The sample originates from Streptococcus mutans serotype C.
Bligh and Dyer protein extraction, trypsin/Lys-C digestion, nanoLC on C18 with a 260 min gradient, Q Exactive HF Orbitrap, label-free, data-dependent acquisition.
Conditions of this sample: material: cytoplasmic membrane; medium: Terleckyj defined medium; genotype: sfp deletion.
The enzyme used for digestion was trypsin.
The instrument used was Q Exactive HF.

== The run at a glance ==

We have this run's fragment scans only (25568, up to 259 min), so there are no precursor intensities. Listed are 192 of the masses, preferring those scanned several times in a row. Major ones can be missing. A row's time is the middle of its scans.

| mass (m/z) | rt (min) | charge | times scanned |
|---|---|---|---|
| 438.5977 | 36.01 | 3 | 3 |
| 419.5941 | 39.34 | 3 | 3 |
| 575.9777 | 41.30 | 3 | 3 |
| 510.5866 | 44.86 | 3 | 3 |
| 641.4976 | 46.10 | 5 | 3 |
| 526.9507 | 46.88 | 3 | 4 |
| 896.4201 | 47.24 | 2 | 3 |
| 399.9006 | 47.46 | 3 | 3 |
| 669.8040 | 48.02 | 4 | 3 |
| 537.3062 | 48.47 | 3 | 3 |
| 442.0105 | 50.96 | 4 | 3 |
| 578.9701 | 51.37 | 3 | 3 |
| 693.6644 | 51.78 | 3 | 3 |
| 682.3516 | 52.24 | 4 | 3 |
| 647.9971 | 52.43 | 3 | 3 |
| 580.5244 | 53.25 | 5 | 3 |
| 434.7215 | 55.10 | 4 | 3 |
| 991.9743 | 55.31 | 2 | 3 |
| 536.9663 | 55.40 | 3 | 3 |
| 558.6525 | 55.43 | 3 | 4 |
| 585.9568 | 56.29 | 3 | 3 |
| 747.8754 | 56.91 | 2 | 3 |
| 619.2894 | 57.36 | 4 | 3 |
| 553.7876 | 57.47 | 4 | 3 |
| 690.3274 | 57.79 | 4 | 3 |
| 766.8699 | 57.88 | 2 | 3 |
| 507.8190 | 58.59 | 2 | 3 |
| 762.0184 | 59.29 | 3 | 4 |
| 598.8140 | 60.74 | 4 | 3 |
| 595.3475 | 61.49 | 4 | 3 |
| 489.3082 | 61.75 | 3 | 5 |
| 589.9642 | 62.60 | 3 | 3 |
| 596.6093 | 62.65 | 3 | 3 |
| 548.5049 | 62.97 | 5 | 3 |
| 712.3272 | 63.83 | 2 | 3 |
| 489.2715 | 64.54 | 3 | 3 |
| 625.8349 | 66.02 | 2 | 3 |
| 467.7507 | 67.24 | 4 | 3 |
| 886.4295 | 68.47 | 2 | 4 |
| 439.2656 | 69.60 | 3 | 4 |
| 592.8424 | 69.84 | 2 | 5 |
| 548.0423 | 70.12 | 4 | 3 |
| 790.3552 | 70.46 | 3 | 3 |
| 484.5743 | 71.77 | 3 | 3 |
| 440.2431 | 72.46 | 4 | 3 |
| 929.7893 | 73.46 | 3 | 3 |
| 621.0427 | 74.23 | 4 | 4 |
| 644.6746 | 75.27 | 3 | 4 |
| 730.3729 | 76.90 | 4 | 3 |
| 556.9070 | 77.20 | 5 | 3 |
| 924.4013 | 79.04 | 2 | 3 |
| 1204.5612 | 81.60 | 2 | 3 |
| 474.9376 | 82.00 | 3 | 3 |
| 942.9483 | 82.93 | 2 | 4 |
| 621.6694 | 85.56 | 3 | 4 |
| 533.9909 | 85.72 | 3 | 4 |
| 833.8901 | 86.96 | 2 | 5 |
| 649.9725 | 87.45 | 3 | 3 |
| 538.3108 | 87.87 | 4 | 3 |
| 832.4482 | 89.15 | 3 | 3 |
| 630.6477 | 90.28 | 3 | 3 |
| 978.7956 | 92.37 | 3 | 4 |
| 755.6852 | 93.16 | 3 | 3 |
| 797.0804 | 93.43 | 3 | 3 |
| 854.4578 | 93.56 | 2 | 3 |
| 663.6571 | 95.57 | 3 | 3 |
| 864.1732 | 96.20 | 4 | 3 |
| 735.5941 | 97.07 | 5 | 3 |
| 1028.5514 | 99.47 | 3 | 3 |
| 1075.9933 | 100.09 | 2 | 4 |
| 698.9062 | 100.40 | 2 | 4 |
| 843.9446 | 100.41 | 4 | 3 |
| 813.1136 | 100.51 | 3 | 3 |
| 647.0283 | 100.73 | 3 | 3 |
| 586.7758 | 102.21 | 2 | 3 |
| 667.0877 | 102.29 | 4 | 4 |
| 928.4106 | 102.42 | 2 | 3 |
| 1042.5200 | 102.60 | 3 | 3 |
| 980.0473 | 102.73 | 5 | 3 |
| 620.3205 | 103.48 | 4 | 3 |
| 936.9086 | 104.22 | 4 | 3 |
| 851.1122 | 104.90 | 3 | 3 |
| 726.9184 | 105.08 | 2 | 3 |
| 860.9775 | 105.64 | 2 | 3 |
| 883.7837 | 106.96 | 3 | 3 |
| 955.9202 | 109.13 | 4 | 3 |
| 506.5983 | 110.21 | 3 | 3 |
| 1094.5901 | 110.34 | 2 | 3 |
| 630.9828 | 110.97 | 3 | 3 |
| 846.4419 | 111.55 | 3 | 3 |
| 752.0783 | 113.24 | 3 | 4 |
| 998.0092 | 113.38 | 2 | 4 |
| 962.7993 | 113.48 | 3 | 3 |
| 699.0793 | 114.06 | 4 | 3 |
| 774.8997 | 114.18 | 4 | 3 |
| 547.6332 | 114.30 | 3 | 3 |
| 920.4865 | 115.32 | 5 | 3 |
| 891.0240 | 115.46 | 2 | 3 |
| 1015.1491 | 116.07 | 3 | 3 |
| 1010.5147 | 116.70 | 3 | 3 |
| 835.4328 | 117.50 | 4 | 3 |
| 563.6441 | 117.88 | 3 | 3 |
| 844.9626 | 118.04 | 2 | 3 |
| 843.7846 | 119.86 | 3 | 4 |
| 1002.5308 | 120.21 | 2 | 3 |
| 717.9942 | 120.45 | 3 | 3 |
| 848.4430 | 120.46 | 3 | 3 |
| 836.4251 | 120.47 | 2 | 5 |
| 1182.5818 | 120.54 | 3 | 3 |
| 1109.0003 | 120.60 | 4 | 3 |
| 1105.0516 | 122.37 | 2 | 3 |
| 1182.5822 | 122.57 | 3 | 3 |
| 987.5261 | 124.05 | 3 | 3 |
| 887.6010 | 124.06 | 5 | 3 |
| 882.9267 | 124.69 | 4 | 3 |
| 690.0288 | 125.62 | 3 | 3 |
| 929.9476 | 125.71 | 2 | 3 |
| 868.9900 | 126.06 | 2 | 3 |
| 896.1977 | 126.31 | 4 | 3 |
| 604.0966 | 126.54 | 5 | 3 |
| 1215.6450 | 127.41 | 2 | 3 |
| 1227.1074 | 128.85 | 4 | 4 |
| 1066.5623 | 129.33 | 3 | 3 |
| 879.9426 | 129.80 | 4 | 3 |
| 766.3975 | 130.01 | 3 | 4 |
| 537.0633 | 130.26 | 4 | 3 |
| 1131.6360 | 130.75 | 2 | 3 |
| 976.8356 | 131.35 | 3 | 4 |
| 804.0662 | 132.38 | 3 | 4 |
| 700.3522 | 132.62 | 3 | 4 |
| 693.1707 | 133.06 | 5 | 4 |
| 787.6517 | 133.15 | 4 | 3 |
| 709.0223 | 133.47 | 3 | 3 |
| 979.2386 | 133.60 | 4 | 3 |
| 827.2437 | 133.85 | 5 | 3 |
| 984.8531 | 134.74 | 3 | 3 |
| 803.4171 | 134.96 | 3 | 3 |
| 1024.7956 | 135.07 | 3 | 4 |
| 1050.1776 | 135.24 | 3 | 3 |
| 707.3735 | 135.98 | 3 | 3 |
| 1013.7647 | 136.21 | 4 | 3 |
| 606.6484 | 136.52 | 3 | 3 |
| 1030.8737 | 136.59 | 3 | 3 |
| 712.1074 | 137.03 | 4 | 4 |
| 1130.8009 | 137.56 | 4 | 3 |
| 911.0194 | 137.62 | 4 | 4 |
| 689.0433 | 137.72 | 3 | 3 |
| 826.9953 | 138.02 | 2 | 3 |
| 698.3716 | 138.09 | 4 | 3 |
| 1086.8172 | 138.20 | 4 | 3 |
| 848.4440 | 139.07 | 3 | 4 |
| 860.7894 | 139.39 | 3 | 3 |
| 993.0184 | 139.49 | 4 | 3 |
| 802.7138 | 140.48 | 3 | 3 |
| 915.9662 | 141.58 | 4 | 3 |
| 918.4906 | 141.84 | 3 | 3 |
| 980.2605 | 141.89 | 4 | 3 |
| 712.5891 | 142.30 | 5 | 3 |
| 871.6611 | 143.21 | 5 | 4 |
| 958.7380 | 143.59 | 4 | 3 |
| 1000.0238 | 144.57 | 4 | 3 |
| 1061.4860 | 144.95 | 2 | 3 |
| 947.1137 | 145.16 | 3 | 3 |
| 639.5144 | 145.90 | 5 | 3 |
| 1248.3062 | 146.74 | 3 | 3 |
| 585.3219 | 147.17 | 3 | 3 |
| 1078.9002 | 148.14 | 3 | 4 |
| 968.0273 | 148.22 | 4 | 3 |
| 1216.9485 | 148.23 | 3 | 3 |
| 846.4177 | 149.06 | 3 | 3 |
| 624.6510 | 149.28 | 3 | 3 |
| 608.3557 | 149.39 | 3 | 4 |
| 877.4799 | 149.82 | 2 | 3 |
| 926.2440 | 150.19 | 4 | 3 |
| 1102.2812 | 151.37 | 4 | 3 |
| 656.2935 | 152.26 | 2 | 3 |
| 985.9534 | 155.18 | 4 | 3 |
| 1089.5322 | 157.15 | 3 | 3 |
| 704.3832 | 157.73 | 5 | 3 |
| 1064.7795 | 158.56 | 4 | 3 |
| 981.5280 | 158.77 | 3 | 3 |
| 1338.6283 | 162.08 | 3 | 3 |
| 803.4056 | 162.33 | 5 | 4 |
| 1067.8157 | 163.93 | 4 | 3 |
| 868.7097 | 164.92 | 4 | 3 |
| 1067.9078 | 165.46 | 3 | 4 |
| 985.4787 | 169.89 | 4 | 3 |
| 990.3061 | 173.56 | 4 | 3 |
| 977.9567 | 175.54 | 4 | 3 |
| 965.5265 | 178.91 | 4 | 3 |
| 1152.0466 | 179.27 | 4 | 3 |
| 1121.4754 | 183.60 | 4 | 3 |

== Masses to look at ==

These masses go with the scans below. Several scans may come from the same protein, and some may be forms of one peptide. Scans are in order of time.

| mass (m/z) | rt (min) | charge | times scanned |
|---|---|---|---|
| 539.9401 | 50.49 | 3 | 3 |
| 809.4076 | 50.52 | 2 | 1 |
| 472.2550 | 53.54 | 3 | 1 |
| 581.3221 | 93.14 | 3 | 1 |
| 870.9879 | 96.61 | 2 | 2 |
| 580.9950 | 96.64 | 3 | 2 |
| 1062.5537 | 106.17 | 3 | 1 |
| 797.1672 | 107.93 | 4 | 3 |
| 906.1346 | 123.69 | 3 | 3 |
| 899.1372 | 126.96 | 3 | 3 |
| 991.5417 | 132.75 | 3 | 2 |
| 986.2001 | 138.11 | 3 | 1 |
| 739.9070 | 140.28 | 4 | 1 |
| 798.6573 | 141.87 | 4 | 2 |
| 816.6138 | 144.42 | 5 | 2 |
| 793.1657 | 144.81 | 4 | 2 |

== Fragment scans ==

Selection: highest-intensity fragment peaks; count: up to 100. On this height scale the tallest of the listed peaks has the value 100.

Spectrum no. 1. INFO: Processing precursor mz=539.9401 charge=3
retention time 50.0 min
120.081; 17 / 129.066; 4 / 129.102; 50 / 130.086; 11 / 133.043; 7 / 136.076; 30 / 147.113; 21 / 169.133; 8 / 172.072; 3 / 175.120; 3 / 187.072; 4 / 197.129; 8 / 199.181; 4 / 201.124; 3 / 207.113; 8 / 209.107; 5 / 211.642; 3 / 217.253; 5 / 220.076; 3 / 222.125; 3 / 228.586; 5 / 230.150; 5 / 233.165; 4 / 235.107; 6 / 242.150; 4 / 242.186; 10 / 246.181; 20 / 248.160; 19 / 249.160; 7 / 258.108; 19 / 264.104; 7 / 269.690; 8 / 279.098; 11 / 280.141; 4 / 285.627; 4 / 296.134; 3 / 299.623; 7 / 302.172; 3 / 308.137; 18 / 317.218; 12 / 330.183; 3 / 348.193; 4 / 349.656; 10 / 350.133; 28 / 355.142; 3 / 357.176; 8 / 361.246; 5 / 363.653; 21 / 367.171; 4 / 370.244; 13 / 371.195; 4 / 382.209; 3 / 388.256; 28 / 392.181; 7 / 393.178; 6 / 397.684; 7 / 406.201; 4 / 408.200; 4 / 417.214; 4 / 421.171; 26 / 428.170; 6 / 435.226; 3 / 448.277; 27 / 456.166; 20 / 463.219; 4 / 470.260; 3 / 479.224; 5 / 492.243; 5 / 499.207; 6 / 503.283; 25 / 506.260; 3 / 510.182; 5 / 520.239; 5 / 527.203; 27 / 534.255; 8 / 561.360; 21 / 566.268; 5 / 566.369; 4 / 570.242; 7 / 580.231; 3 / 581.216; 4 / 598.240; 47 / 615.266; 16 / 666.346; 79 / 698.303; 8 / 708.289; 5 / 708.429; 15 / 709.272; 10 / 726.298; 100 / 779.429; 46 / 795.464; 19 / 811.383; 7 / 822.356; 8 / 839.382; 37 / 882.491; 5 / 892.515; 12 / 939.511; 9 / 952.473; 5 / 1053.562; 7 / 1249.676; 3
Peak annotations: {"147.113": "y1", "246.181": "y2", "317.218": "y3", "388.256": "y4", "503.283": "y5", "666.346": "y6", "779.429": "y7", "892.515": "y8", "456.166": "b4", "228.586": "b4^2+", "527.203": "b5", "264.104": "b5^2+", "598.240": "b6", "299.623": "b6^2+", "726.298": "b7", "363.653": "b7^2+", "839.382": "b8", "952.473": "b9", "129.102": "y1-18", "130.086": "y1-17", "370.244": "y4-18", "580.231": "b6-18", "708.289": "b7-18", "709.272": "b7-17", "355.142": "b7-17^2+", "822.356": "b8-17", "133.043": "a1", "220.076": "a2", "428.170": "a4", "499.207": "a5", "570.242": "a6", "698.303": "a7", "811.383": "a8", "187.072": "internal DA", "242.150": "internal QI", "258.108": "internal DAA", "279.098": "internal YD", "280.141": "internal AHA", "296.134": "internal SAH", "350.133": "internal YDA", "357.176": "internal DAAV", "367.171": "internal SAHA", "392.181": "internal LYD", "408.200": "internal HAAQ", "421.171": "internal YDAA", "463.219": "internal LYDA", "136.076": "immonium Y"}
Ranked matches:
* C(+57.02)SAHAAQILYDAAVK (prob. 99%)
Protein: Aldehyde-alcohol dehydrogenase (adhE, A0AAX1K2M4)

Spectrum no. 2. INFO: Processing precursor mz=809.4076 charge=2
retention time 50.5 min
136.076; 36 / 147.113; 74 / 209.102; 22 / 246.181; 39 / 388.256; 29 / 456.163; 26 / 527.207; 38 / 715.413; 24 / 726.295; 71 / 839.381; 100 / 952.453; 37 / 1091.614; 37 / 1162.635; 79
The same neutral mass as scan 1, at another charge. Shared peaks include scan 1's b4, b5, b7, b8, b9, y1, y2 and y4.
Peak annotations: {"147.113": "y1", "246.181": "y2", "388.256": "y4", "1091.614": "y10", "1162.635": "y11", "456.163": "b4", "527.207": "b5", "726.295": "b7", "839.381": "b8", "952.453": "b9", "209.102": "internal AH", "136.076": "immonium Y"}
Ranked matches:
* C(+57.02)SAHAAQILYDAAVK (prob. 99%)
Protein: Aldehyde-alcohol dehydrogenase (adhE, A0AAX1K2M4)

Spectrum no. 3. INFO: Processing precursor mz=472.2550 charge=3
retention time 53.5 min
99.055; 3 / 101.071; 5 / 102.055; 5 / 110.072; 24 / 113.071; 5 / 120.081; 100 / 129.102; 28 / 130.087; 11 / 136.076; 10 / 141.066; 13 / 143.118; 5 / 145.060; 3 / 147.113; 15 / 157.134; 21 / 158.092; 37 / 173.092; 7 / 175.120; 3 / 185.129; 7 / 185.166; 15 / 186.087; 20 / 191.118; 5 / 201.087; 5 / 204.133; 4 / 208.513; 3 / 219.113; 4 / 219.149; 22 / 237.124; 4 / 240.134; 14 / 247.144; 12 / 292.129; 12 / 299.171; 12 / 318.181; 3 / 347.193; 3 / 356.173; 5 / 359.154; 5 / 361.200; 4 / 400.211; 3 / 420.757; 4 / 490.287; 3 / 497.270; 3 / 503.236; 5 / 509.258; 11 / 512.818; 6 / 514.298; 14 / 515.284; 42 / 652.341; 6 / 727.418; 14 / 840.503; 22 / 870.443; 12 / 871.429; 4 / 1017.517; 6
Peak annotations: {"147.113": "y1", "347.193": "y3", "515.284": "y5", "652.341": "y6", "400.211": "y7^2+", "870.443": "y8", "1017.517": "y9", "509.258": "y9^2+", "186.087": "b2", "299.171": "b3", "129.102": "y1-18", "130.087": "y1-17", "158.092": "a2", "157.134": "internal AI-28", "173.092": "internal AQ(+0.98)-28", "185.129": "internal AI", "191.118": "internal FA-28", "201.087": "internal AQ(+0.98)", "219.113": "internal FA", "219.149": "internal VF-28", "240.134": "internal PAA", "247.144": "internal VF", "318.181": "internal VFA", "356.173": "internal AFH", "110.072": "immonium H", "120.081": "immonium F"}
Ranked matches:
* NAIVFAFHPAAQ(+0.98)K (prob. 98%)
Protein: Aldehyde-alcohol dehydrogenase (adhE, A0AAX1K2M4)

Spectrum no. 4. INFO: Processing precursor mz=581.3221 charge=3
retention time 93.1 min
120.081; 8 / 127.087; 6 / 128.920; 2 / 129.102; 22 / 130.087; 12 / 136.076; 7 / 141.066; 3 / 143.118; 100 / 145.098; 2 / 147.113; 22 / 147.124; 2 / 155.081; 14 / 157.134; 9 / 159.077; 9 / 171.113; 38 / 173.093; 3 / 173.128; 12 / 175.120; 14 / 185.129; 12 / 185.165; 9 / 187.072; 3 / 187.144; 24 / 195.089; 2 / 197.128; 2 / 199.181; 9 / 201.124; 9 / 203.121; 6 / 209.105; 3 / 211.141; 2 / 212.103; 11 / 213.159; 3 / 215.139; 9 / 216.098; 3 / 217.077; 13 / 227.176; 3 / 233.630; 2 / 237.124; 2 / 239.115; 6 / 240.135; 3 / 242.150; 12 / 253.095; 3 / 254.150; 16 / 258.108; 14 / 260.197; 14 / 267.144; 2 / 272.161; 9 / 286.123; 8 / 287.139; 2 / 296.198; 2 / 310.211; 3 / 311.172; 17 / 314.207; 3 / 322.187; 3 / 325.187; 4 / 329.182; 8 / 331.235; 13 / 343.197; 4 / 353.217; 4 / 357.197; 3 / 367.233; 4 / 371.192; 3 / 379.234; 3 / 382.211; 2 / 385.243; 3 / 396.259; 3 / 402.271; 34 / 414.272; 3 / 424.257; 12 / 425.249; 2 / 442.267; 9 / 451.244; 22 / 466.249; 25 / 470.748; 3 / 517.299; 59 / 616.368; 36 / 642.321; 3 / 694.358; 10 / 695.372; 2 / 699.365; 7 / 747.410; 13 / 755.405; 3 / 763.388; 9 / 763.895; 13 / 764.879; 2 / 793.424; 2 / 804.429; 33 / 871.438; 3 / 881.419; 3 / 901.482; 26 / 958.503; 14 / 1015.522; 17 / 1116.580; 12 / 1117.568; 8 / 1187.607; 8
Peak annotations: {"147.113": "y1", "260.197": "y2", "331.235": "y3", "402.271": "y4", "517.299": "y5", "616.368": "y6", "747.410": "y7", "804.429": "y8", "901.482": "y9", "451.244": "y9^2+", "958.503": "y10", "1015.522": "y11", "1116.580": "y12", "1187.607": "y13", "171.113": "b2", "242.150": "b3", "329.182": "b4", "442.267": "b5", "129.102": "y1-18", "130.087": "y1-17", "314.207": "y3-17", "385.243": "y4-17", "311.172": "b4-18", "424.257": "b5-18", "143.118": "a2", "414.272": "a5", "127.087": "internal GP-28", "141.066": "internal AS-18", "145.098": "internal AT-28", "155.081": "internal GP", "157.134": "internal IA-28", "159.077": "internal AS", "173.093": "internal AT", "173.128": "internal SI-28", "185.129": "internal IA", "187.072": "internal N(+0.98)A", "199.181": "internal IL-28", "201.124": "internal SI", "212.103": "internal GGP", "216.098": "internal TGG", "227.176": "internal IL", "254.150": "internal IAS-18", "258.108": "internal N(+0.98)AA", "272.161": "internal IAS", "286.123": "internal PGM", "343.197": "internal LATG", "371.192": "internal N(+0.98)AAL"}
Ranked matches:
* GIASILATGGPGMVN(+0.98)AALK (prob. 99%)
Protein: Aldehyde-alcohol dehydrogenase (adhE, A0AAX1K2M4)

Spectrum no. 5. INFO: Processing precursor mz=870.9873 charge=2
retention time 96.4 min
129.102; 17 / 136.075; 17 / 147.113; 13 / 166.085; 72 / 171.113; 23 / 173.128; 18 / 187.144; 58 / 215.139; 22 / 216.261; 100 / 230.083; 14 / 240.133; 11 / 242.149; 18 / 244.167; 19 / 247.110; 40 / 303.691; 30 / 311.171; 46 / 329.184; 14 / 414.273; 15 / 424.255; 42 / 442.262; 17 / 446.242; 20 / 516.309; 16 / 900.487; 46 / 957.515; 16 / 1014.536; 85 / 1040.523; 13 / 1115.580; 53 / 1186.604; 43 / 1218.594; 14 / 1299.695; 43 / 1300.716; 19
Relative to scan 4, this peptide measures about 0.98 Da lighter. Shared peaks include that scan's b2, b3, b4, b5 and y1. Moved by the same mass: scan 4's y5 to 516.309, y9 to 900.487, y10 to 957.515, y11 to 1014.536, y12 to 1115.580.
Peak annotations: {"147.113": "y1", "516.309": "y5", "900.487": "y9", "957.515": "y10", "1014.536": "y11", "1115.580": "y12", "1186.604": "y13", "1299.695": "y14", "171.113": "b2", "242.149": "b3", "329.184": "b4", "442.262": "b5", "129.102": "y1-18", "311.171": "b4-18", "424.255": "b5-18"}
Ranked matches:
* GIASILATGGPGMVNAALK (prob. 99%)
Protein: Aldehyde-alcohol dehydrogenase (adhE, A0AAX1K2M4)

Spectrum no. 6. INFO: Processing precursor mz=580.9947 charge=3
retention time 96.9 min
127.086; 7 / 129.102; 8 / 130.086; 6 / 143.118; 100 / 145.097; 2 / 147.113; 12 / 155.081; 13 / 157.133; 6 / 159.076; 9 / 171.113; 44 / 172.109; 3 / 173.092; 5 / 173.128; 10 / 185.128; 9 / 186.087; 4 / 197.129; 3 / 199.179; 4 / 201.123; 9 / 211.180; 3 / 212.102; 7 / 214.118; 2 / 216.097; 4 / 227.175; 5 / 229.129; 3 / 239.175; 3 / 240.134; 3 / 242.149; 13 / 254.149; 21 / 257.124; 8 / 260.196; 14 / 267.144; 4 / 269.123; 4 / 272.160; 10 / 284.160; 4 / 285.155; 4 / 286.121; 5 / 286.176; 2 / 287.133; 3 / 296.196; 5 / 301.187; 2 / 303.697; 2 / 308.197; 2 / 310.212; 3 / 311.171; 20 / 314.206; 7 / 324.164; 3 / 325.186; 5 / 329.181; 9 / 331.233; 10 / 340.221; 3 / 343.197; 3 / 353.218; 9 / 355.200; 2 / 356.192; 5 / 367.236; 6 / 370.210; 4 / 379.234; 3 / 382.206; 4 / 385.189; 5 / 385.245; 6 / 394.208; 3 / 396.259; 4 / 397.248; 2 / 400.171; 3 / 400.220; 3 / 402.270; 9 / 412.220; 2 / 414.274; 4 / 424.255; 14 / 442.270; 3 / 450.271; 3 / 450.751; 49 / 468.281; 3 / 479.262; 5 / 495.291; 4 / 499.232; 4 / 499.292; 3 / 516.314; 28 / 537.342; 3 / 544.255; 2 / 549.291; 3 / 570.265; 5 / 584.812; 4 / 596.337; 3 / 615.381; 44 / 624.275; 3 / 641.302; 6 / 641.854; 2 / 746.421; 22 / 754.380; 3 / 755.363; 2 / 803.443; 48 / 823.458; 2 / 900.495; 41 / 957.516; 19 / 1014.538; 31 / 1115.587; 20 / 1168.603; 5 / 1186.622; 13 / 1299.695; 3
Same neutral mass as scan 5, at another charge. The peaks in common include that scan's y1, y5, y9, y10, y11, y12, y13 and y14.
Peak annotations: {"147.113": "y1", "260.196": "y2", "331.233": "y3", "402.270": "y4", "516.314": "y5", "615.381": "y6", "308.197": "y6^2+", "746.421": "y7", "803.443": "y8", "900.495": "y9", "450.751": "y9^2+", "957.516": "y10", "479.262": "y10^2+", "1014.538": "y11", "1115.587": "y12", "1186.622": "y13", "1299.695": "y14", "171.113": "b2", "242.149": "b3", "329.181": "b4", "129.102": "y1-18", "130.086": "y1-17", "314.206": "y3-17", "385.245": "y4-17", "499.292": "y5-17", "549.291": "y12-18^2+", "1168.603": "y13-18", "584.812": "y13-18^2+", "311.171": "b4-18", "424.255": "b5-18", "537.342": "b6-18", "823.458": "b10-18", "143.118": "a2", "301.187": "a4", "127.086": "internal GP-28", "145.097": "internal AT-28", "155.081": "internal GP", "157.133": "internal IA-28", "159.076": "internal AS", "173.092": "internal AT", "173.128": "internal SI-28", "185.128": "internal IA", "186.087": "internal NA", "199.179": "internal IL-28", "201.123": "internal SI", "212.102": "internal GGP", "214.118": "internal VN", "216.097": "internal TGG", "227.175": "internal IL", "254.149": "internal IAS-18", "257.124": "internal NAA", "269.123": "internal GGPG", "272.160": "internal IAS", "285.155": "internal VNA", "286.121": "internal PGM", "286.176": "internal LAT", "287.133": "internal ATGG", "343.197": "internal LATG", "356.192": "internal VNAA", "370.210": "internal NAAL", "385.189": "internal PGMV", "499.232": "internal PGMVN"}
Ranked matches:
* GIASILATGGPGMVNAALK (prob. 99%)
Protein: Aldehyde-alcohol dehydrogenase (adhE, A0AAX1K2M4)

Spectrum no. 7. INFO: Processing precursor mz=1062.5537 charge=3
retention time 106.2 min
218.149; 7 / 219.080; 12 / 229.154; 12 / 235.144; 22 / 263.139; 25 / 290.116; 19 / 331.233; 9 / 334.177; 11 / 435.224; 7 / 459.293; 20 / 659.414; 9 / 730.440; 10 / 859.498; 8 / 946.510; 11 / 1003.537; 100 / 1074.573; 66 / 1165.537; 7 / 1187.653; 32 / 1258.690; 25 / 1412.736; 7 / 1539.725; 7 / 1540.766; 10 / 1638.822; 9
Peak annotations: {"218.149": "y2", "331.233": "y3", "459.293": "y4", "659.414": "y6", "730.440": "y7", "859.498": "y8", "946.510": "y9", "1003.537": "y10", "1074.573": "y11", "1187.653": "y12", "1258.690": "y13", "263.139": "b2", "334.177": "b3", "435.224": "b4", "1638.822": "b14", "1165.537": "b10-18", "235.144": "a2", "219.080": "internal AM(+15.99)", "290.116": "internal AAM(+15.99)"}
Ranked matches:
* VYATYTQEQVDKIVAAM(+15.99)ALAGSEASLQLAK (prob. 99%)
Protein: Aldehyde-alcohol dehydrogenase (adhE, A0AAX1K2M4)

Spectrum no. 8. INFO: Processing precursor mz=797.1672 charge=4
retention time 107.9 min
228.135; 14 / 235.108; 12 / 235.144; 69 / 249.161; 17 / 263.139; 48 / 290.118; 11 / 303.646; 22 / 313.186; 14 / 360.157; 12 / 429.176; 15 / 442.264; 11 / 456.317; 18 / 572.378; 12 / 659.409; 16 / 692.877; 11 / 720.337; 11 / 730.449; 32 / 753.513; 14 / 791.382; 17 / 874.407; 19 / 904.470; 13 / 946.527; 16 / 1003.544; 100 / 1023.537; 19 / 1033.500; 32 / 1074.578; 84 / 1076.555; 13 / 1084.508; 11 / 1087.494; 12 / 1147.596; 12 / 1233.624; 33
The same neutral mass as scan 7, in a different charge state, but 2 min later. The peaks in common include that scan's b2, y6, y7, y9, y10 and y11.
Peak annotations: {"572.378": "y5", "659.409": "y6", "730.449": "y7", "946.527": "y9", "1003.544": "y10", "1074.578": "y11", "263.139": "b2", "1084.508": "b9", "442.264": "y4-17", "235.144": "a2", "228.135": "internal QV", "235.108": "internal YA", "290.118": "internal AAM(+15.99)", "313.186": "internal QLA"}
Ranked matches:
* VYATYTQEQVDKIVAAM(+15.99)ALAGSEASLQLAK (prob. 90%)
Protein: Aldehyde-alcohol dehydrogenase (adhE, A0AAX1K2M4)

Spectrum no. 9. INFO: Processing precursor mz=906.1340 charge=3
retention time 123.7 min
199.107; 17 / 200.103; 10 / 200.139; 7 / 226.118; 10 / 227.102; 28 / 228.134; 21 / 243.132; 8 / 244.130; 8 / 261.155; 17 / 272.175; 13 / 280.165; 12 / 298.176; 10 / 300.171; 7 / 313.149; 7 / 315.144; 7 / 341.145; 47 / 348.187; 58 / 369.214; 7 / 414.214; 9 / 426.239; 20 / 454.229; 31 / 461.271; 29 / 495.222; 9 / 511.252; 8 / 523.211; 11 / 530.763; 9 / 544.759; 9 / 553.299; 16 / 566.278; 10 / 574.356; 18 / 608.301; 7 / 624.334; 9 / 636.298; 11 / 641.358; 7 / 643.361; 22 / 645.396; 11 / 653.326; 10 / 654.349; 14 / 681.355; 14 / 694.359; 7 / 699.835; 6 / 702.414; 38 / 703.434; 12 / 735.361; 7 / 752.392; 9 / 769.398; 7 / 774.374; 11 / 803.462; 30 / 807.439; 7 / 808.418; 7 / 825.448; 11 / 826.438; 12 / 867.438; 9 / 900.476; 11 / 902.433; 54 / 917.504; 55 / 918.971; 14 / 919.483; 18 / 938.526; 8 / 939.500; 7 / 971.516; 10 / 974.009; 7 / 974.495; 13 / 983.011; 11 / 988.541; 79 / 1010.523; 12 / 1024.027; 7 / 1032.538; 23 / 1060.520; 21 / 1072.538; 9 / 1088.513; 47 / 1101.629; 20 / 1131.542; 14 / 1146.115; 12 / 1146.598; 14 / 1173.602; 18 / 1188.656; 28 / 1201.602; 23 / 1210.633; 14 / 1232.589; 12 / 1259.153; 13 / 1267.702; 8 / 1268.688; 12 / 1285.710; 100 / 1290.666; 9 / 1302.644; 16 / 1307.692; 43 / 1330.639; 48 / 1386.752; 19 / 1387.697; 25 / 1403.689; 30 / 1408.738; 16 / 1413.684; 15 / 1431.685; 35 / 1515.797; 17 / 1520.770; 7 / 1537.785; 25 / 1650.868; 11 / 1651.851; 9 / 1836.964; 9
Peak annotations: {"261.155": "y2", "348.187": "y3", "461.271": "y4", "574.356": "y5", "645.396": "y6", "702.414": "y7", "803.462": "y8", "917.504": "y9", "988.541": "y10", "1101.629": "y11", "1188.656": "y12", "1285.710": "y13", "643.361": "y13^2+", "1386.752": "y14", "1537.785": "y15", "769.398": "y15^2+", "1650.868": "y16", "918.971": "y17^2+", "983.011": "y18^2+", "1032.538": "y19^2+", "1210.633": "y22^2+", "1259.153": "y23^2+", "200.103": "b3", "653.326": "b7", "752.392": "b8", "1330.639": "b12", "1431.685": "b13", "244.130": "y2-17", "971.516": "y10-17", "1267.702": "y13-18", "1268.688": "y13-17", "1520.770": "y15-17", "974.009": "y18-18^2+", "974.495": "y18-17^2+", "1024.027": "y19-17^2+", "523.211": "b6-17", "636.298": "b7-17", "735.361": "b8-17", "1413.684": "b13-18", "1302.644": "a12", "1403.689": "a13", "199.107": "internal TP", "200.139": "internal NI-28", "226.118": "internal GAP", "227.102": "internal PE", "228.134": "internal NI", "272.175": "internal WI-28", "280.165": "internal PSI-18", "298.176": "internal PSI", "300.171": "internal WI", "315.144": "internal QW", "341.145": "internal PEN", "369.214": "internal PSIA", "414.214": "internal VQW", "454.229": "internal PENI", "553.299": "internal PENIV", "681.355": "internal PENIVQ"}
Ranked matches:
* AGAPENIVQWIETPSIANTGALISNK, carrying a sodium ion in place of a proton (+21.982 Da) at an undetermined site (prob. 90%)
Protein: a variant or close relative of Aldehyde-alcohol dehydrogenase (adhE, A0AAX1K2M4)

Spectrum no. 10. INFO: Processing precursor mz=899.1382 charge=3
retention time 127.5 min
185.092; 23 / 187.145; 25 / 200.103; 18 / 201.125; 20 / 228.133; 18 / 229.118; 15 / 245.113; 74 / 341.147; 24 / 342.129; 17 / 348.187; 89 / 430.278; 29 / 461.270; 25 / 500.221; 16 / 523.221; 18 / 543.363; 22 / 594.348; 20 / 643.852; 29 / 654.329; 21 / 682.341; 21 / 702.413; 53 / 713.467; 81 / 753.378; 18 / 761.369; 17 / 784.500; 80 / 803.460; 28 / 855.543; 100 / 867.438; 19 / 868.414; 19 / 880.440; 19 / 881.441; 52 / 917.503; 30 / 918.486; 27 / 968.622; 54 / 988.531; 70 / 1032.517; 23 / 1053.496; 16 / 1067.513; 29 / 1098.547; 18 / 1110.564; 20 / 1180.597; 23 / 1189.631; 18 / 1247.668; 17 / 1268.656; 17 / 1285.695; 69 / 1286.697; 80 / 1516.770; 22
Against scan 9, the neutral mass is about 20.99 Da lighter. The peaks in common include scan 9's b3, y3, y4, y7, y8, y9 and y10.
Peak annotations: {"348.187": "y3", "461.270": "y4", "702.413": "y7", "803.460": "y8", "917.503": "y9", "988.531": "y10", "200.103": "b3", "753.378": "b8", "881.441": "b9", "1067.513": "b10", "1180.597": "b11", "342.129": "internal PEN(+0.98)", "682.341": "internal PEN(+0.98)IVQ"}
Ranked matches:
* AGAPEN(+0.98)IVQWIETPSIANTGALISNK (prob. 80%)
Protein: a variant or close relative of Aldehyde-alcohol dehydrogenase (adhE, A0AAX1K2M4), if the peptide is right

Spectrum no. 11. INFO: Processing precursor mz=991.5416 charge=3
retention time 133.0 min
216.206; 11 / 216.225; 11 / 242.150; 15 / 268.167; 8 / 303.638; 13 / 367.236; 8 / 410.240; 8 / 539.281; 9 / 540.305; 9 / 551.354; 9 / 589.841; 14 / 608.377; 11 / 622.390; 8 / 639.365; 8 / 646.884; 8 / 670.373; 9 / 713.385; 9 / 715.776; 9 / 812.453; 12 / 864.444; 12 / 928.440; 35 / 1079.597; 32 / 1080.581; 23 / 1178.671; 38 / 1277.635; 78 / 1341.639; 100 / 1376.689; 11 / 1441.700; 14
Peak annotations: {"928.440": "y8", "1341.639": "y12", "670.373": "b7", "812.453": "b9", "1079.597": "b12", "1178.671": "b13", "864.444": "y8-64", "1277.635": "y12-64", "410.240": "b5-18", "539.281": "b6-18", "242.150": "internal LAG", "551.354": "internal PLGVLA"}
Ranked matches:
* VAGSIEIAAPLGVLAGIVPTTNPTSTTM(+15.99)FK (prob. 60%)
Protein: Aldehyde-alcohol dehydrogenase (adhE, A0AAX1K2M4), if the peptide is right

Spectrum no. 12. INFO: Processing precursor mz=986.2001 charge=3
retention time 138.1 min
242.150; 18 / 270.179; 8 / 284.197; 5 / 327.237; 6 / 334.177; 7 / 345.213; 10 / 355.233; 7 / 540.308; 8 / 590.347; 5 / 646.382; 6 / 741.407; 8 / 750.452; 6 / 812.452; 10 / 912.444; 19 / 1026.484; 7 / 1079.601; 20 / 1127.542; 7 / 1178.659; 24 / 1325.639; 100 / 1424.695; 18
Peak annotations: {"912.444": "y8", "1026.484": "y9", "1127.542": "y10", "1325.639": "y12", "1424.695": "y13", "741.407": "b8", "812.452": "b9", "1079.601": "b12", "1178.659": "b13", "242.150": "internal LAG", "270.179": "internal LGV", "355.233": "internal LAGI"}
Ranked matches:
* VAGSIEIAAPLGVLAGIVPTTNPTSTTMFK (prob. 90%)
Protein: Aldehyde-alcohol dehydrogenase (adhE, A0AAX1K2M4)

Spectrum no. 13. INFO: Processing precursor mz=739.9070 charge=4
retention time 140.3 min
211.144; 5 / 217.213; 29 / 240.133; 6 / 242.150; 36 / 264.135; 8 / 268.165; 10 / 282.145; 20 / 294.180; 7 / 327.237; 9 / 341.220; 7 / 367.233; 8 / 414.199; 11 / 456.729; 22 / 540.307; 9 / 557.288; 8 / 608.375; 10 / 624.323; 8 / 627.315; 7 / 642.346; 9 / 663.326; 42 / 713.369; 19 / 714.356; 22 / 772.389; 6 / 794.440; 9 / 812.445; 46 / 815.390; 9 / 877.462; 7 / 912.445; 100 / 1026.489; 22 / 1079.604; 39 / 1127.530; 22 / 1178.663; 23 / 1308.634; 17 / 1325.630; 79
The same neutral mass as scan 12, in a different charge state, but 2 min later. Recurring here: scan 12's b9, b12, b13, y8, y9, y10 and y12.
Peak annotations: {"294.180": "y2", "627.315": "y5", "714.356": "y6", "815.390": "y7", "912.445": "y8", "456.729": "y8^2+", "1026.489": "y9", "1127.530": "y10", "1325.630": "y12", "663.326": "y12^2+", "557.288": "b6", "812.445": "b9", "1079.604": "b12", "1178.663": "b13", "1308.634": "y12-17", "794.440": "b9-18", "211.144": "internal PL", "240.133": "internal AAP", "242.150": "internal LAG", "268.165": "internal PLG", "367.233": "internal PLGV", "414.199": "internal PTTN"}
Ranked matches:
* VAGSIEIAAPLGVLAGIVPTTNPTSTTMFK (prob. 90%)
Protein: Aldehyde-alcohol dehydrogenase (adhE, A0AAX1K2M4)

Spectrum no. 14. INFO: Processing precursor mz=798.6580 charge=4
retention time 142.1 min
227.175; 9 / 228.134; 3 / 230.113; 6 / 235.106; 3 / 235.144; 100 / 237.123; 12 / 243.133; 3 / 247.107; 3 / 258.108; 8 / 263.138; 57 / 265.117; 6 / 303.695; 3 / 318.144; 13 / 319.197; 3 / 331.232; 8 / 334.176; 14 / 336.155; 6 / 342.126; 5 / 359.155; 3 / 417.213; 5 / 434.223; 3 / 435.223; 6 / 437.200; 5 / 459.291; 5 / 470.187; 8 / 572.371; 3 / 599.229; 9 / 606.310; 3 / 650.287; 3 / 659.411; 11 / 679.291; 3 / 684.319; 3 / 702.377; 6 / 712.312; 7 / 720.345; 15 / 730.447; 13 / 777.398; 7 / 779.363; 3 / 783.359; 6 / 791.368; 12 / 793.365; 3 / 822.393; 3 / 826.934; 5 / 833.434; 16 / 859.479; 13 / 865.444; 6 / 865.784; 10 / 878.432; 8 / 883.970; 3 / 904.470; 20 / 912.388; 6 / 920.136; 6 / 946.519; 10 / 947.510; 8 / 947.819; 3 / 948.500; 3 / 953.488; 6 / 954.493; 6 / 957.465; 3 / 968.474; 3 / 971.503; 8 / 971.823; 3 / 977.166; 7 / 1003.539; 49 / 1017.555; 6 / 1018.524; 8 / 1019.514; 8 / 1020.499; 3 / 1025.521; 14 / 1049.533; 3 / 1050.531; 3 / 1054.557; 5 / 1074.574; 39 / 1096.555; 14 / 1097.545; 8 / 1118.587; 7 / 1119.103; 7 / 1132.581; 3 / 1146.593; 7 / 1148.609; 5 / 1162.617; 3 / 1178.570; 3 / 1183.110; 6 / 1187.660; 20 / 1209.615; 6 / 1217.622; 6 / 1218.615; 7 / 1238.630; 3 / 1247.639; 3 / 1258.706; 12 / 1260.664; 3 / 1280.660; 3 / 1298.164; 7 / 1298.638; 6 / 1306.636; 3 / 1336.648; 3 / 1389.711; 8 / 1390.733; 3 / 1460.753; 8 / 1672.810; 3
Peak annotations: none made
Ranked matches: no reliable match

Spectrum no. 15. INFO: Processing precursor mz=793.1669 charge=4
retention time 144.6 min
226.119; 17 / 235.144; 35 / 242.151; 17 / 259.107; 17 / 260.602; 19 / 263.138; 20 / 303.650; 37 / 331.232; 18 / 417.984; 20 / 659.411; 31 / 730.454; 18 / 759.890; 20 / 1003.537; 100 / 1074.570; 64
Relative to scan 7, the neutral mass is about 16.00 Da lighter. Recurring here: scan 7's b2, y3, y6, y7, y10 and y11.
Peak annotations: {"331.232": "y3", "659.411": "y6", "730.454": "y7", "1003.537": "y10", "1074.570": "y11", "263.138": "b2", "235.144": "a2", "242.151": "internal LQ"}
Ranked matches:
* VYATYTQEQVDKIVAAMALAGSEASLQLAK (prob. 60%)
Protein: Aldehyde-alcohol dehydrogenase (adhE, A0AAX1K2M4), if the peptide is right

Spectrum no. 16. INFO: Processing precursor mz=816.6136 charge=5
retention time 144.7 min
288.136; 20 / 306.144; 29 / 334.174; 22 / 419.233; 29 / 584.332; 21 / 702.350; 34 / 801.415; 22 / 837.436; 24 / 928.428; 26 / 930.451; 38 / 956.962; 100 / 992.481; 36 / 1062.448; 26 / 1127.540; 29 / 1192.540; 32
Peak annotations: {"1127.540": "y10", "956.962": "y18^2+", "992.481": "y19^2+", "334.174": "b3"}
Ranked matches:
* VYATYTQEQVDKIVAAMALAGSEASLQLAKEAHEETGR (prob. 60%)
Protein: Aldehyde-alcohol dehydrogenase (adhE, A0AAX1K2M4), if the peptide is right

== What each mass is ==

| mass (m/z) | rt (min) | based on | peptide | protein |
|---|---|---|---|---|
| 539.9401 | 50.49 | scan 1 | C(+57.02)SAHAAQILYDAAVK | adhE |
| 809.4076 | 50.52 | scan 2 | C(+57.02)SAHAAQILYDAAVK | adhE |
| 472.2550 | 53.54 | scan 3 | NAIVFAFHPAAQ(+0.98)K | adhE |
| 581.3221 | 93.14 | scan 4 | GIASILATGGPGMVN(+0.98)AALK | adhE |
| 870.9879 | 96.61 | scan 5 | GIASILATGGPGMVNAALK | adhE |
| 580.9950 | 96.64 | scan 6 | GIASILATGGPGMVNAALK | adhE |
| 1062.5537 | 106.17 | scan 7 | VYATYTQEQVDKIVAAM(+15.99)ALAGSEASLQLAK | adhE |
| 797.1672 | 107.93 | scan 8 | VYATYTQEQVDKIVAAM(+15.99)ALAGSEASLQLAK | adhE |
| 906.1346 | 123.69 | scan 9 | AGAPENIVQWIETPSIANTGALISNK and a sodium ion in place of a proton (+21.982 Da), position not fixed by the fragments | a variant or close relative of adhE |
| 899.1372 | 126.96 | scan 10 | AGAPEN(+0.98)IVQWIETPSIANTGALISNK (uncertain) | a variant or close relative of adhE, if the peptide is right |
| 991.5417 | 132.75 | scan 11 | VAGSIEIAAPLGVLAGIVPTTNPTSTTM(+15.99)FK (uncertain) | adhE, if the peptide is right |
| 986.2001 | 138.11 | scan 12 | VAGSIEIAAPLGVLAGIVPTTNPTSTTMFK | adhE |
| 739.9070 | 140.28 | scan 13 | VAGSIEIAAPLGVLAGIVPTTNPTSTTMFK | adhE |
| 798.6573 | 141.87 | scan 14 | unassigned | - |
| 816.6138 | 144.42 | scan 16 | VYATYTQEQVDKIVAAMALAGSEASLQLAKEAHEETGR (uncertain) | adhE, if the peptide is right |
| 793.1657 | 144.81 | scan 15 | VYATYTQEQVDKIVAAMALAGSEASLQLAK (uncertain) | adhE, if the peptide is right |

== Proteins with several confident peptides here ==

- Scans 1, 2, 3, 4, 5, 6, 7, 8, 9, 12 and 13: 6 peptides of Aldehyde-alcohol dehydrogenase (adhE, A0AAX1K2M4) or of its close relatives. Scans 10, 11, 15 and 16 may belong here too.